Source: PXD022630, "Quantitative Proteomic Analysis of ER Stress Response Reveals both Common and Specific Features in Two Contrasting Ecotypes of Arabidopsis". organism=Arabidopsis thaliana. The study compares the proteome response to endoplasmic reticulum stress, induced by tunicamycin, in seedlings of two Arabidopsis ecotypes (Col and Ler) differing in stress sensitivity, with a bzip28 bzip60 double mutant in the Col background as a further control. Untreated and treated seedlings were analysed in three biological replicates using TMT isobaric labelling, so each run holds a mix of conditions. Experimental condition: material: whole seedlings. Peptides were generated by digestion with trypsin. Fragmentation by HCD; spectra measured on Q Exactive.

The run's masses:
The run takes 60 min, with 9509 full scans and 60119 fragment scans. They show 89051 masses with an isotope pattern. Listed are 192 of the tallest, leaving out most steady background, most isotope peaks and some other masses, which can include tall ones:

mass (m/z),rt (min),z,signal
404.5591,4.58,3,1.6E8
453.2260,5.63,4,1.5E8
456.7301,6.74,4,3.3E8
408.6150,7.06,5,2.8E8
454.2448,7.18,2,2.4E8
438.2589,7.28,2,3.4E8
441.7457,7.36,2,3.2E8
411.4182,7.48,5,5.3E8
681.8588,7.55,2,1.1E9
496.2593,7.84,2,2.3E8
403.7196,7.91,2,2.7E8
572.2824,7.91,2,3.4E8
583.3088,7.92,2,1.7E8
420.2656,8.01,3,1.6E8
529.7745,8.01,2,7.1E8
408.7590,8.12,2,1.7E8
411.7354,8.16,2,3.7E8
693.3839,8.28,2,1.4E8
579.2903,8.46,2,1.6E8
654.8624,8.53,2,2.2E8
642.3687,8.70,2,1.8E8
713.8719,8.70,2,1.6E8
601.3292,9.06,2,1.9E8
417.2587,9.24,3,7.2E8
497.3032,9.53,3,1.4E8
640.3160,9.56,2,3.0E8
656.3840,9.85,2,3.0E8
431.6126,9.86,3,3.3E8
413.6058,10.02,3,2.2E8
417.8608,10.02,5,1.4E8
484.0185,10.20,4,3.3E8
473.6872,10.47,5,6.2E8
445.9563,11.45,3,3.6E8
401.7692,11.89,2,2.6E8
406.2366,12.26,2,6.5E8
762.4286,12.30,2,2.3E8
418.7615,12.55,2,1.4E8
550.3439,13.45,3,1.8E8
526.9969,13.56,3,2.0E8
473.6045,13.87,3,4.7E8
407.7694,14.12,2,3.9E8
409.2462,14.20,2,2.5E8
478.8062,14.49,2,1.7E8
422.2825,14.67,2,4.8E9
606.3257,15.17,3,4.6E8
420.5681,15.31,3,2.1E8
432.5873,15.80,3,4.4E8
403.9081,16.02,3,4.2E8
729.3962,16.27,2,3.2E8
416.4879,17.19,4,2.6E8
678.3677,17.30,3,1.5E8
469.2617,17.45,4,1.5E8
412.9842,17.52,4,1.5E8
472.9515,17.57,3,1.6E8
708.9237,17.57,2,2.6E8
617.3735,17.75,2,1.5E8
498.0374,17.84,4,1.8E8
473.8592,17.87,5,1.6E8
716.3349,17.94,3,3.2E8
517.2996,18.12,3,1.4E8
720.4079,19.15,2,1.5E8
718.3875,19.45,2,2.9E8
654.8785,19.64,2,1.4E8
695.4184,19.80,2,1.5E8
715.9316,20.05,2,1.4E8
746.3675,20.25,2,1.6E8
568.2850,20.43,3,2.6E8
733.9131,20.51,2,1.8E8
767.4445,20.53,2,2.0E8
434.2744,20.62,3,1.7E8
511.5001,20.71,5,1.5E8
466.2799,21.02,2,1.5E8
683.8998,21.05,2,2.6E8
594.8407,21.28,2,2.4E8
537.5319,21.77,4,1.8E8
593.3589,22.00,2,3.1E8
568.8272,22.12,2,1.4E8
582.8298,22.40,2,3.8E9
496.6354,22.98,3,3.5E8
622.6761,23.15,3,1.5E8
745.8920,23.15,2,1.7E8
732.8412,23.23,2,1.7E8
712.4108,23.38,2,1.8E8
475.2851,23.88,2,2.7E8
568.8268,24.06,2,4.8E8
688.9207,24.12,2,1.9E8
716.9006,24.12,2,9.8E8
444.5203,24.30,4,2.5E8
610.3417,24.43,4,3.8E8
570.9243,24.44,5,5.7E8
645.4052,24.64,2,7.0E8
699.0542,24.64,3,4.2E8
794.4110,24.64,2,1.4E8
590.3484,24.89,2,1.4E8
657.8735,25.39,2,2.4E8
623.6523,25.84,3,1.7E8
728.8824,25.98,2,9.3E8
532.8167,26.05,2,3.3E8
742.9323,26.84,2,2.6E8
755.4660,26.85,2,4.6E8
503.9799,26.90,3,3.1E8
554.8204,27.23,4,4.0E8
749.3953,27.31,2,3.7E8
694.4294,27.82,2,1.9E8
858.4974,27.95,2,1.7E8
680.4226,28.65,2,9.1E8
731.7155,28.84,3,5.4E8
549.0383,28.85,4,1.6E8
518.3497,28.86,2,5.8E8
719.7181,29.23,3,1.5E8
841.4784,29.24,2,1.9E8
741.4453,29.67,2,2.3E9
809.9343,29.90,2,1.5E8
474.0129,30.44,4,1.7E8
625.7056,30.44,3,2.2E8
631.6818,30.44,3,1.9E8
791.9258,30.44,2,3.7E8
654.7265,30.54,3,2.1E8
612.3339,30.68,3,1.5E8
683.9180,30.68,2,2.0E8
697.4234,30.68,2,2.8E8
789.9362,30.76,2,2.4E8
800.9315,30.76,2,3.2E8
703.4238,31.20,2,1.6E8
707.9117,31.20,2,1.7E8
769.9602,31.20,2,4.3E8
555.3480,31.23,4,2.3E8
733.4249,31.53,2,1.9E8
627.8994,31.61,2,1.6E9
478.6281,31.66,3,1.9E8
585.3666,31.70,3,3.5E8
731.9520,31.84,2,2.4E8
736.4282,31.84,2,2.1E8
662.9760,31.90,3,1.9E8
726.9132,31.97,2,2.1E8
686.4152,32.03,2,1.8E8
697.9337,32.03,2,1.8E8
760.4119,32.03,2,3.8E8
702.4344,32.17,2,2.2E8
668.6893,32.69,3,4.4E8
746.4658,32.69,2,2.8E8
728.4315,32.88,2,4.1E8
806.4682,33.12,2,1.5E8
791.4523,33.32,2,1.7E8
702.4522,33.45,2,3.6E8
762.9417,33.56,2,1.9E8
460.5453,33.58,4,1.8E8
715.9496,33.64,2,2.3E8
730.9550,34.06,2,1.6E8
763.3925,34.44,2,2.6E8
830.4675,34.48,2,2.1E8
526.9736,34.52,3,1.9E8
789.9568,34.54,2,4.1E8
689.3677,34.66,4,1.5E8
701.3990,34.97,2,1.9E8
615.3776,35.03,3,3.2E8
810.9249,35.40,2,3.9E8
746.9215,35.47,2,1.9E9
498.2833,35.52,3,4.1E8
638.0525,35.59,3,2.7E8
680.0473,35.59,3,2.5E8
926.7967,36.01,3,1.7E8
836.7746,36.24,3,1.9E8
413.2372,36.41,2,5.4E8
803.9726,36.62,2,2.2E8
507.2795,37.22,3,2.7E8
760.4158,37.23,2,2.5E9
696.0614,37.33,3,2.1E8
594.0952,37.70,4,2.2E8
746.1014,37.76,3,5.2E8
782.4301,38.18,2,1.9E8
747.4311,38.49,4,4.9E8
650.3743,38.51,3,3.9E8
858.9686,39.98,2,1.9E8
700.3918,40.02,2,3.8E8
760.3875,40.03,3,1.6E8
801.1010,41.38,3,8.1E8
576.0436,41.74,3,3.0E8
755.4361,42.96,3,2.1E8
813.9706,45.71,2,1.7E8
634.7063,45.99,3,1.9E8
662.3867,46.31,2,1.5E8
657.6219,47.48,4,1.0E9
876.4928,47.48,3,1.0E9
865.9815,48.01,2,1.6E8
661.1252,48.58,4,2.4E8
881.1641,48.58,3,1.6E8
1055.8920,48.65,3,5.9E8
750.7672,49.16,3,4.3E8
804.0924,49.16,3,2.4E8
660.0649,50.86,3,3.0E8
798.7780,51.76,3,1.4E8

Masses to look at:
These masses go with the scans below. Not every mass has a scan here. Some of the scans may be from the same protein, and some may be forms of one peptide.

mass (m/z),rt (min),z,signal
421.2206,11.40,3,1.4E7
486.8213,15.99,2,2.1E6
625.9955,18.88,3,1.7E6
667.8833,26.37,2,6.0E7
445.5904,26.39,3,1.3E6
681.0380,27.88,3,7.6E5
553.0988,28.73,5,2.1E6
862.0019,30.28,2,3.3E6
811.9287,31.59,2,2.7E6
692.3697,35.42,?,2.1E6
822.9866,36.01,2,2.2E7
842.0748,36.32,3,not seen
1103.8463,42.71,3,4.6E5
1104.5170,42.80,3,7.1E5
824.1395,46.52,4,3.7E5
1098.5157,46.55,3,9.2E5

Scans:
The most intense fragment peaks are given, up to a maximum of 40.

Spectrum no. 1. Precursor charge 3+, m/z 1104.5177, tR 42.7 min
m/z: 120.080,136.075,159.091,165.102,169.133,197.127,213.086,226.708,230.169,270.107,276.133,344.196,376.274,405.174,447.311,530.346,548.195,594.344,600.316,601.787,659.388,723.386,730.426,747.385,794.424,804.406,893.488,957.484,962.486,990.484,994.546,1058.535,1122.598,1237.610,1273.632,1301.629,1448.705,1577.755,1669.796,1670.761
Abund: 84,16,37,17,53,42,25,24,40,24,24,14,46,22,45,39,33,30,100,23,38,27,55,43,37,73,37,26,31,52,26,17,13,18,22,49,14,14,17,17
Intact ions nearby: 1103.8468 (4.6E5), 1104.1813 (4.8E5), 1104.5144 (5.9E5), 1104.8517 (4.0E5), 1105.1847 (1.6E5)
Assigned peaks: 376.274 (y1+), 447.311 (y2+), 594.344 (y3+), 723.386 (y4+), 794.424 (y5+), 957.484 (y6+), 1058.535 (y7+), 600.316 (b4+), 747.385 (b5+), 804.406 (b6+), 990.484 (b7+), 1301.629 (b10+), 1448.705 (b11+), 530.346 (y3-CH4SO+), 659.388 (y4-CH4SO+), 730.426 (y5-CH4SO+), 893.488 (y6-CH4SO+), 994.546 (y7-CH4SO+), 1122.598 (y8-CH4SO+), 1237.610 (y9-CH4SO+), 1669.796 (y13-CH4SO+), 962.486 (a7+), 1273.632 (a10+), 169.133 (int PV-CO), 197.127 (int PV), 213.086 (int DP), 270.107 (int PDG), 276.133 (int FQ), 344.196 (int PVF), 548.195 (int PDGYD), 120.080 (Imm-F), 136.075 (Imm-Y), 159.091 (Imm-W), 230.169 (intact tag)
Peptide: [TMT6plex]-GPTDFGWDPVFQPDGYDQTYAEM[Oxidation]AK[TMT6plex] via the M+2 peak (95%)
From: Inosine triphosphate pyrophosphatase (At4g13720, Q8L968)

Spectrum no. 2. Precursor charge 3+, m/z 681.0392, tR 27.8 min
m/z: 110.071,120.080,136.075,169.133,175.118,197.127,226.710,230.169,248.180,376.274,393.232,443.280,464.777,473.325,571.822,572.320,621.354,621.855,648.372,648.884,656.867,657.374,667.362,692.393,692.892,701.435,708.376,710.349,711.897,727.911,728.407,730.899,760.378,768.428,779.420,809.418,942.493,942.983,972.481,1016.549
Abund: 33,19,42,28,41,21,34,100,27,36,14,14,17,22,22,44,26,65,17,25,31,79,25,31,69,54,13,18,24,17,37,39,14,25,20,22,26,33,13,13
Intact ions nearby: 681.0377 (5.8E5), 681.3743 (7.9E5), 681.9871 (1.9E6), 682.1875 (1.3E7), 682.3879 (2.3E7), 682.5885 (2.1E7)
Assigned peaks: 175.118 (y1+), 667.362 (y9++), 393.232 (b1+), 708.376 (b4+), 711.897 (b8++), 768.428 (b9++), 136.075 (Imm-Y), 230.169 (intact tag)
Peptide: [TMT6plex]-YLSDK[TMT6plex]EVELMAER (75%)
From: Phosphoethanolamine N-methyltransferase 2 (NMT2, Q944H0), if the peptide is right

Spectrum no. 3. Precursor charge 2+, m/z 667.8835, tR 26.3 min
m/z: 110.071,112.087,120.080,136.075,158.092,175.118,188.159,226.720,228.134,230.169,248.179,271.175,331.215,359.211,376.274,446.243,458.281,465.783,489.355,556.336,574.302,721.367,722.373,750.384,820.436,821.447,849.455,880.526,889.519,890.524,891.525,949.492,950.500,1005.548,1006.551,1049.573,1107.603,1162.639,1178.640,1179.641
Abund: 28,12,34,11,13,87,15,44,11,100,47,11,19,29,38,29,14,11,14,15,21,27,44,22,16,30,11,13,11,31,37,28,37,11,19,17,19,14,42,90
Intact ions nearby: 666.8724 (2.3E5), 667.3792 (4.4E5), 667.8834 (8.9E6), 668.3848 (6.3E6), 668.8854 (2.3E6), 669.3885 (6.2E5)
Assigned peaks: 175.118 (y1+), 889.519 (y7+), 331.215 (b1+), 446.243 (b2+), 574.302 (b3+), 721.367 (b4+), 820.436 (b5+), 158.092 (y1-NH3+), 271.175 (y2-NH3+), 112.087 (Imm-R-NH3), 120.080 (Imm-F), 230.169 (intact tag)
Peptide: [TMT6plex]-TDQFVQVLR (99%)
From: Phosphoethanolamine N-methyltransferase 2 (NMT2, Q944H0)

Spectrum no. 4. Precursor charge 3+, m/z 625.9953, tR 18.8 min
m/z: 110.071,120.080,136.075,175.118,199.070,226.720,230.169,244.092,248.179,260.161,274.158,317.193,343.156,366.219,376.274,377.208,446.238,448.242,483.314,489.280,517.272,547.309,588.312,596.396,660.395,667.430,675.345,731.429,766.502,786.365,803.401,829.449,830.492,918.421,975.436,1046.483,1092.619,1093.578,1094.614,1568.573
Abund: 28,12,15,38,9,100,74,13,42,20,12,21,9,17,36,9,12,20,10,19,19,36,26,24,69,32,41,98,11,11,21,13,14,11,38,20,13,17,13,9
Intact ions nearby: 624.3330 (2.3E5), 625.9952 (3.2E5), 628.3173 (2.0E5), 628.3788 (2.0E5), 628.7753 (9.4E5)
Assigned peaks: 175.118 (y1+), 317.193 (y3+), 446.238 (y4+), 517.272 (y5+), 588.312 (y6+), 675.345 (y7+), 803.401 (y8+), 918.421 (y9+), 975.436 (y10+), 1046.483 (y11+), 377.208 (b1+), 448.242 (b2+), 547.309 (b3+), 660.395 (b4+), 731.429 (b5+), 830.492 (b6+), 786.365 (y8-NH3+), 483.314 (b3-CH4SO+), 596.396 (b4-CH4SO+), 667.430 (b5-CH4SO+), 766.502 (b6-CH4SO+), 244.092 (int DQ), 343.156 (int VAGD), 230.169 (intact tag)
Peptide: [TMT6plex]-M[Oxidation]AVLAVAGDQSAAEAAR (99%)
From: Lysine-specific demethylase JMJ30 (JMJ30, Q8RWR1)

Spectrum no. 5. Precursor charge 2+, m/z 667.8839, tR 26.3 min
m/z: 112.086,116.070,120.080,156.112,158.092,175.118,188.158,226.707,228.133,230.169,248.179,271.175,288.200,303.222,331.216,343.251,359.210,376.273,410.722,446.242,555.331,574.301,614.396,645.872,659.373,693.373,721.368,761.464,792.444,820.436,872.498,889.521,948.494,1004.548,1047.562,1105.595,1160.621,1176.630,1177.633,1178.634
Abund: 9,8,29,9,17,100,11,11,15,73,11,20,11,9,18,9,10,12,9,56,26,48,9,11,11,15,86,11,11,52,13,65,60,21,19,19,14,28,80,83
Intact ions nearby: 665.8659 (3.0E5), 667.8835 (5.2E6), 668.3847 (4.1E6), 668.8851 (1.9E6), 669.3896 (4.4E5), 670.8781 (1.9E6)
Same precursor as scan 3 and at about the same time. Shared peaks include that scan's b1+, b2+, b3+, b4+, b5+, y1+ and y7+.
Assigned peaks: 175.118 (y1+), 288.200 (y2+), 614.396 (y5+), 761.464 (y6+), 889.521 (y7+), 1004.548 (y8+), 331.216 (b1+), 446.242 (b2+), 574.301 (b3+), 721.368 (b4+), 820.436 (b5+), 948.494 (b6+), 1047.562 (b7+), 158.092 (y1-NH3+), 271.175 (y2-NH3+), 872.498 (y7-NH3+), 303.222 (a1+), 693.373 (a4+), 792.444 (a5+), 659.373 (precursor-NH3++), 228.133 (int VQ), 112.086 (Imm-R-NH3), 120.080 (Imm-F), 230.169 (intact tag)
Peptide: [TMT6plex]-TDQFVQVLR (99%)
From: Phosphoethanolamine N-methyltransferase 2 (NMT2, Q944H0)

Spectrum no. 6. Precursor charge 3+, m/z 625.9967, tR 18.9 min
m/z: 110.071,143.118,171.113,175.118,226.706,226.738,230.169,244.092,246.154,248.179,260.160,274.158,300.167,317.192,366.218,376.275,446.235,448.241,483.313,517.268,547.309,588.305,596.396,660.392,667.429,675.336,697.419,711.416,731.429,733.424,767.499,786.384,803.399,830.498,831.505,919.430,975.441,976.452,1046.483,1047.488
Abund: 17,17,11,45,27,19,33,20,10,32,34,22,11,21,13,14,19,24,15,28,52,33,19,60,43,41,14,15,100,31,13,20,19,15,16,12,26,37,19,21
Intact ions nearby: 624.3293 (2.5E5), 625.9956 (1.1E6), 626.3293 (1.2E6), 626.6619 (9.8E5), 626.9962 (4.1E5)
The same precursor as scan 4 and at about the same time. Shared peaks include that scan's y3+, y4+, y5+, y6+, y7+, y8+, y10+ and y11+.
Assigned peaks: 175.118 (y1+), 246.154 (y2+), 317.192 (y3+), 446.235 (y4+), 517.268 (y5+), 588.305 (y6+), 675.336 (y7+), 803.399 (y8+), 975.441 (y10+), 1046.483 (y11+), 448.241 (b2+), 547.309 (b3+), 660.392 (b4+), 731.429 (b5+), 830.498 (b6+), 300.167 (y3-NH3+), 483.313 (b3-CH4SO+), 596.396 (b4-CH4SO+), 667.429 (b5-CH4SO+), 143.118 (int AV-CO), 171.113 (int AV), 244.092 (int DQ), 230.169 (intact tag), 831.505 (b6+ 13C), 1047.488 (y11+ 13C)
Peptide: [TMT6plex]-M[Oxidation]AVLAVAGDQSAAEAAR (99%)
From: Lysine-specific demethylase JMJ30 (JMJ30, Q8RWR1)

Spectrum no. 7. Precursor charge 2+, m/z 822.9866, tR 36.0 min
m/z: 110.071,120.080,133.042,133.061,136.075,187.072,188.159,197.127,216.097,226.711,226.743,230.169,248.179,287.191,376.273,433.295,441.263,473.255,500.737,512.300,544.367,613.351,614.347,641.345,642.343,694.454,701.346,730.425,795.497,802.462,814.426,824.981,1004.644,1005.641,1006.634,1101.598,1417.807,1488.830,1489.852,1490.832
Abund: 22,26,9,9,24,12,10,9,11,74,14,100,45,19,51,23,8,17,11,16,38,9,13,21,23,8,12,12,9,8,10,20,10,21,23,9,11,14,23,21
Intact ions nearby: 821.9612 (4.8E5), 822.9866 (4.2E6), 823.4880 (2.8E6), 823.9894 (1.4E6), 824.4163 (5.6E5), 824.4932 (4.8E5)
Assigned peaks: 376.273 (y1+), 433.295 (y2+), 1004.644 (y7+), 287.191 (b1+), 441.263 (b3+), 512.300 (b4+), 641.345 (b5+), 613.351 (a5+), 120.080 (Imm-F), 230.169 (intact tag)
Peptide: [TMT6plex]-GPGAEPLTFLGK[TMT6plex] (99%)
From: Inosine triphosphate pyrophosphatase (At4g13720, Q8L968)

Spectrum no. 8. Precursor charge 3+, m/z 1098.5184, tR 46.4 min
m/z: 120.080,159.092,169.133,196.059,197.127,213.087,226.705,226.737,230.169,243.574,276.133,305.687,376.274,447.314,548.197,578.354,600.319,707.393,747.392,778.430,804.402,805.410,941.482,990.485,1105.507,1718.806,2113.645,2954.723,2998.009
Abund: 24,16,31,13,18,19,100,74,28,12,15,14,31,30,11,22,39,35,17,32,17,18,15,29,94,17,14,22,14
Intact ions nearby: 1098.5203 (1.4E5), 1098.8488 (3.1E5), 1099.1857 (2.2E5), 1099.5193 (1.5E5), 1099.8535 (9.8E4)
Assigned peaks: 376.274 (y1+), 447.314 (y2+), 578.354 (y3+), 707.393 (y4+), 778.430 (y5+), 941.482 (y6+), 600.319 (b4+), 747.392 (b5+), 804.402 (b6+), 990.485 (b7+), 1105.507 (b8+), 169.133 (int PV-CO), 197.127 (int PV), 213.087 (int DP), 276.133 (int FQ), 548.197 (int PDGYD), 120.080 (Imm-F), 159.092 (Imm-W), 230.169 (intact tag)
Peptide: [TMT6plex]-GPTDFGWDPVFQPDGYDQTYAEMAK[TMT6plex] (90%)
From: Inosine triphosphate pyrophosphatase (At4g13720, Q8L968)

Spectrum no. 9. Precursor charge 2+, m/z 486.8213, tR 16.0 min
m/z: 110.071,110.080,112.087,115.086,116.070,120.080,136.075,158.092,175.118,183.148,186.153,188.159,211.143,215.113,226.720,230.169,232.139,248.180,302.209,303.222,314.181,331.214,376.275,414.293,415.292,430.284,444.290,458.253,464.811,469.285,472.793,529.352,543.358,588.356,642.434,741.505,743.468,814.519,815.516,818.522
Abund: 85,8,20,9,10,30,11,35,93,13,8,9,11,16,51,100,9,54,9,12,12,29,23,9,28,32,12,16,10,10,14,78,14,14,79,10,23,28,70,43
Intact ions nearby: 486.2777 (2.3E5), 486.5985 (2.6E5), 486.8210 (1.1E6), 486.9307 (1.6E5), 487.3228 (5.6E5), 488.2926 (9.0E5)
Assigned peaks: 175.118 (y1+), 232.139 (y2+), 444.290 (y4+), 543.358 (y5+), 331.214 (b1+), 430.284 (b2+), 529.352 (b3+), 642.434 (b4+), 741.505 (b5+), 158.092 (y1-NH3+), 215.113 (y2-NH3+), 314.181 (y3-NH3+), 303.222 (a1+), 112.087 (Imm-R-NH3), 230.169 (intact tag)
Peptide: [TMT6plex]-TVVIVGR (99%)
From: Replication protein A 32 kDa subunit B (RPA2B, Q8LFJ8)

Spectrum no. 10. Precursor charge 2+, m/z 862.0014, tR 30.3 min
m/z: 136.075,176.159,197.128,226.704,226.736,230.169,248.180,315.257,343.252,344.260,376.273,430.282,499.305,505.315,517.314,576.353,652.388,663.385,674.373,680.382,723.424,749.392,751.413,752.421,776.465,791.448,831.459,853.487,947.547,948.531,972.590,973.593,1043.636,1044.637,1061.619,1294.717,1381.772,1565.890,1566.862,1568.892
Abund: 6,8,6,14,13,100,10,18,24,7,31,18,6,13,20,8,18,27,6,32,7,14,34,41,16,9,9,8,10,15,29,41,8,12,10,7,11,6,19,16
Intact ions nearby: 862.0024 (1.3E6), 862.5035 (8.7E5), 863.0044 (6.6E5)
Assigned peaks: 376.273 (y1+), 505.315 (y2+), 576.353 (y3+), 663.385 (y4+), 776.465 (y5+), 972.590 (y7+), 1043.636 (y8+), 343.252 (b1+), 430.282 (b2+), 517.314 (b3+), 680.382 (b4+), 751.413 (b5+), 947.547 (b7+), 499.305 (b3-H2O+), 315.257 (a1+), 652.388 (a4+), 723.424 (a5+), 853.487 (precursor-NH3++), 197.128 (int PV), 136.075 (Imm-Y), 230.169 (intact tag), 344.260 (b1+ 13C)
Peptide: [TMT6plex]-LSSYAPVISAEK[TMT6plex] (99%)
From: Tubulin alpha-2 chain (TUBA2, B9DGT7) (or a close relative)

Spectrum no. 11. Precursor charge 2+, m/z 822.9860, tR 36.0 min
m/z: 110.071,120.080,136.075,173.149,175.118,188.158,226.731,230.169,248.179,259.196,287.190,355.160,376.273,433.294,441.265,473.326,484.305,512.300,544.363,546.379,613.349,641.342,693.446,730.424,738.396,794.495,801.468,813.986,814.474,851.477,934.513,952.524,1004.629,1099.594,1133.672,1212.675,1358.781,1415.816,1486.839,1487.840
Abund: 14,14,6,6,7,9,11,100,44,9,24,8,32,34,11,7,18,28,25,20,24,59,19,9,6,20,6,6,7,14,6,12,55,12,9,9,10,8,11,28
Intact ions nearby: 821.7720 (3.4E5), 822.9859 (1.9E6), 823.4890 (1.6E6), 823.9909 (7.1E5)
Same precursor as scan 7 and at about the same time. Recurring here: that scan's b1+, b3+, b4+, b5+, y1+, y2+ and y7+.
Assigned peaks: 376.273 (y1+), 433.294 (y2+), 546.379 (y3+), 693.446 (y4+), 794.495 (y5+), 1004.629 (y7+), 1133.672 (y8+), 1358.781 (y11+), 287.190 (b1+), 441.265 (b3+), 512.300 (b4+), 641.342 (b5+), 738.396 (b6+), 851.477 (b7+), 952.524 (b8+), 1099.594 (b9+), 1212.675 (b10+), 934.513 (b8-H2O+), 259.196 (a1+), 484.305 (a4+), 613.349 (a5+), 813.986 (precursor-H2O++), 814.474 (precursor-NH3++), 355.160 (int PGAE), 120.080 (Imm-F), 230.169 (intact tag)
Peptide: [TMT6plex]-GPGAEPLTFLGK[TMT6plex] (99%)
From: Inosine triphosphate pyrophosphatase (At4g13720, Q8L968)

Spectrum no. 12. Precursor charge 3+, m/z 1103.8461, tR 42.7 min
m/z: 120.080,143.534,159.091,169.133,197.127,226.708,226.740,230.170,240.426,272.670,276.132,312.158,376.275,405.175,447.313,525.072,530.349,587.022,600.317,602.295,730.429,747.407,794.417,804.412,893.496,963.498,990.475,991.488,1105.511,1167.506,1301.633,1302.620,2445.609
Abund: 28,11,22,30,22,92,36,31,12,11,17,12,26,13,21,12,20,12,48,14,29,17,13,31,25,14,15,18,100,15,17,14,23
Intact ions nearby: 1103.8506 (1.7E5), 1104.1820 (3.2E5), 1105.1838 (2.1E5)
Compared with scan 8, this peptide measures about 15.98 Da heavier. Recurring here: that scan's b4+, b6+, b7+, b8+, y1+ and y2+. Shifted by that mass: scan 8's y5+ to 794.417.
Assigned peaks: 376.275 (y1+), 447.313 (y2+), 794.417 (y5+), 600.317 (b4+), 804.412 (b6+), 990.475 (b7+), 1105.511 (b8+), 1301.633 (b10+), 530.349 (y3-CH4SO+), 730.429 (y5-CH4SO+), 893.496 (y6-CH4SO+), 169.133 (int PV-CO), 197.127 (int PV), 276.132 (int FQ), 312.158 (int DPV), 120.080 (Imm-F), 159.091 (Imm-W), 230.170 (intact tag), 991.488 (b7+ 13C), 1302.620 (b10+ 13C)
Peptide: [TMT6plex]-GPTDFGWDPVFQPDGYDQTYAEM[Oxidation]AK[TMT6plex] (90%)
From: Inosine triphosphate pyrophosphatase (At4g13720, Q8L968)

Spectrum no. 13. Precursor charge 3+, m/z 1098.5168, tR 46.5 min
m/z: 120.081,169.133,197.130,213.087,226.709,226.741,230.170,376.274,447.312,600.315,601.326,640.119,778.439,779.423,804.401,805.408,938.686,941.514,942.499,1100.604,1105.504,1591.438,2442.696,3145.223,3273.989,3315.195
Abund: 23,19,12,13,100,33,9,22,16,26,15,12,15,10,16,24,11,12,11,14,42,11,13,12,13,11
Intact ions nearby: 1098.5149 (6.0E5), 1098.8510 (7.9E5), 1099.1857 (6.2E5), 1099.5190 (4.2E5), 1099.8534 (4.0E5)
Same precursor as scan 8 and at about the same time. The peaks in common include scan 8's b4+, b6+, b8+, y1+, y2+ and y5+.
Assigned peaks: 376.274 (y1+), 447.312 (y2+), 778.439 (y5+), 941.514 (y6+), 600.315 (b4+), 804.401 (b6+), 1105.504 (b8+), 120.081 (Imm-F), 230.170 (intact tag), 601.326 (b4+ 13C)
Peptide: [TMT6plex]-GPTDFGWDPVFQPDGYDQTYAEMAK[TMT6plex] (90%)
From: Inosine triphosphate pyrophosphatase (At4g13720, Q8L968)

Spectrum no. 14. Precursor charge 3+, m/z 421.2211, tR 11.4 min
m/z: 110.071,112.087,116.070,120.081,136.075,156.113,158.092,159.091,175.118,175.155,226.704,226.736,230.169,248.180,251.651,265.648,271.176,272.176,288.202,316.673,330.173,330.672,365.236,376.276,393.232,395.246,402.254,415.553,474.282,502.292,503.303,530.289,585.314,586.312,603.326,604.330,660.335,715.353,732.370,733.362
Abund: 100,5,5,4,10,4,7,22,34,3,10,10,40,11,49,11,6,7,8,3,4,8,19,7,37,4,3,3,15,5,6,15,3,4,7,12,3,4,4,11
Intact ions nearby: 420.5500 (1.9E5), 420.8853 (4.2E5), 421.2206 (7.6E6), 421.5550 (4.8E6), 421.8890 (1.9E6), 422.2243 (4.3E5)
Assigned peaks: 175.118 (y1+), 288.202 (y2+), 474.282 (y3+), 603.326 (y4+), 732.370 (y5+), 393.232 (b1+), 530.289 (b2+), 265.648 (b2++), 330.173 (b3++), 158.092 (y1-NH3+), 271.176 (y2-NH3+), 585.314 (y4-H2O+), 365.236 (a1+), 502.292 (a2+), 110.071 (Imm-H), 112.087 (Imm-R-NH3), 136.075 (Imm-Y), 159.091 (Imm-W), 230.169 (intact tag)
Peptide: [TMT6plex]-YHEEWIR (99%)
From: Multiple organellar RNA editing factor 8, chloroplastic/mitochondrial (MORF8, Q9LKA5)

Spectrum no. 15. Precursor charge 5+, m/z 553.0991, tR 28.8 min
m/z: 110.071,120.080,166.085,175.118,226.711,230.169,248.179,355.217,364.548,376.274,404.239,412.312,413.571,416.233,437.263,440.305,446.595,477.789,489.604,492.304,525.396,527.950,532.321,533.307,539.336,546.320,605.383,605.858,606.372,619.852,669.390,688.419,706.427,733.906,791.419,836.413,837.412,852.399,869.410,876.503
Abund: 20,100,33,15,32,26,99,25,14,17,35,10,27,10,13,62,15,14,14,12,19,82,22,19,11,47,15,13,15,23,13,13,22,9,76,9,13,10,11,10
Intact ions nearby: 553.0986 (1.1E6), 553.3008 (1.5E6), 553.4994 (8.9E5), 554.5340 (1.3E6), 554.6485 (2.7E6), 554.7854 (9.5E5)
Assigned peaks: nothing assigned
Peptide: not identified

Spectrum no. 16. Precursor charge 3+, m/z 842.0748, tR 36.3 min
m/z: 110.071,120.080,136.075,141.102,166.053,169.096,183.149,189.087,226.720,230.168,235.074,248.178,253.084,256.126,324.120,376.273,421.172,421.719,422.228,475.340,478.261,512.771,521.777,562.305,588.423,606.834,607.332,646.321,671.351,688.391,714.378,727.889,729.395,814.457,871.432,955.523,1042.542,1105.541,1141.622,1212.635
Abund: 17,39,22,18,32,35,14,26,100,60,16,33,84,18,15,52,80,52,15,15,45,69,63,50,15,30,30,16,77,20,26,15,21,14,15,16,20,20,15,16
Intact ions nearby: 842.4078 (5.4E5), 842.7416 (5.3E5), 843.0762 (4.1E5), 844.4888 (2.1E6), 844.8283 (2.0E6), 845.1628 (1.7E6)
Assigned peaks: 166.053 (y1+), 253.084 (y2+), 324.120 (y3+), 421.172 (y4+), 714.378 (b4+), 421.719 (b5++), 955.523 (b6+), 478.261 (b6++), 1042.542 (b7+), 521.777 (b7++), 1141.622 (b8+), 1212.635 (b9+), 606.834 (b9++), 671.351 (b10++), 727.889 (b11++), 189.087 (y2-CH4SO+), 235.074 (y2-H2O+), 512.771 (b7-H2O++), 562.305 (b8-H2O++), 141.102 (int PA-CO), 169.096 (int PA), 256.126 (int PAS), 110.071 (Imm-H), 120.080 (Imm-F), 230.168 (intact tag), 422.228 (b5++ 13C), 607.332 (b9++ 13C)
Peptide: [TMT6plex]-AFHEQLSVAEITNSAFEPASM[Oxidation] (99%)
From: Tubulin alpha-2 chain (TUBA2, B9DGT7) (or a close relative)

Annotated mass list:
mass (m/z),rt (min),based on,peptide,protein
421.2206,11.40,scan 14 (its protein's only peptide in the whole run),[TMT6plex]-YHEEWIR,MORF8 (rests on one peptide)
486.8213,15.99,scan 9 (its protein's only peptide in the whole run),[TMT6plex]-TVVIVGR,RPA2B (rests on one peptide)
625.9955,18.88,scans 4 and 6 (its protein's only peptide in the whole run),[TMT6plex]-M[Oxidation]AVLAVAGDQSAAEAAR,JMJ30 (rests on one peptide)
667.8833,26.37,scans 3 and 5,[TMT6plex]-TDQFVQVLR,NMT2
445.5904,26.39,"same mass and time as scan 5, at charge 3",[TMT6plex]-TDQFVQVLR,NMT2
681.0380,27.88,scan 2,[TMT6plex]-YLSDK[TMT6plex]EVELMAER (uncertain),"NMT2, if the peptide is right"
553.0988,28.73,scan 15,not assigned,-
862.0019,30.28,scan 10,[TMT6plex]-LSSYAPVISAEK[TMT6plex],TUBA2 (or a close relative)
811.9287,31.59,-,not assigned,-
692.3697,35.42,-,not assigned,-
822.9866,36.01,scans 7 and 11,[TMT6plex]-GPGAEPLTFLGK[TMT6plex],At4g13720
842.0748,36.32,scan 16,[TMT6plex]-AFHEQLSVAEITNSAFEPASM[Oxidation],TUBA2 (or a close relative)
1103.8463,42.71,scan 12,[TMT6plex]-GPTDFGWDPVFQPDGYDQTYAEM[Oxidation]AK[TMT6plex],At4g13720
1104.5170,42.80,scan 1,[TMT6plex]-GPTDFGWDPVFQPDGYDQTYAEM[Oxidation]AK[TMT6plex] via the M+2 peak,At4g13720
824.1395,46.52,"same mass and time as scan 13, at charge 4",[TMT6plex]-GPTDFGWDPVFQPDGYDQTYAEMAK[TMT6plex],At4g13720
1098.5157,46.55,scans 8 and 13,[TMT6plex]-GPTDFGWDPVFQPDGYDQTYAEMAK[TMT6plex],At4g13720

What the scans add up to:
- Scans 1, 7, 8, 11, 12 and 13: 2 peptides of Inosine triphosphate pyrophosphatase (At4g13720, Q8L968). These scans cover residues 127-138 and 148-172 of its 206 residues.
- Scans 10 and 16: 2 peptides of Tubulin alpha-2 chain (TUBA2, B9DGT7). These scans cover residues 269-301 of its 450 residues. Each could also come from a close relative.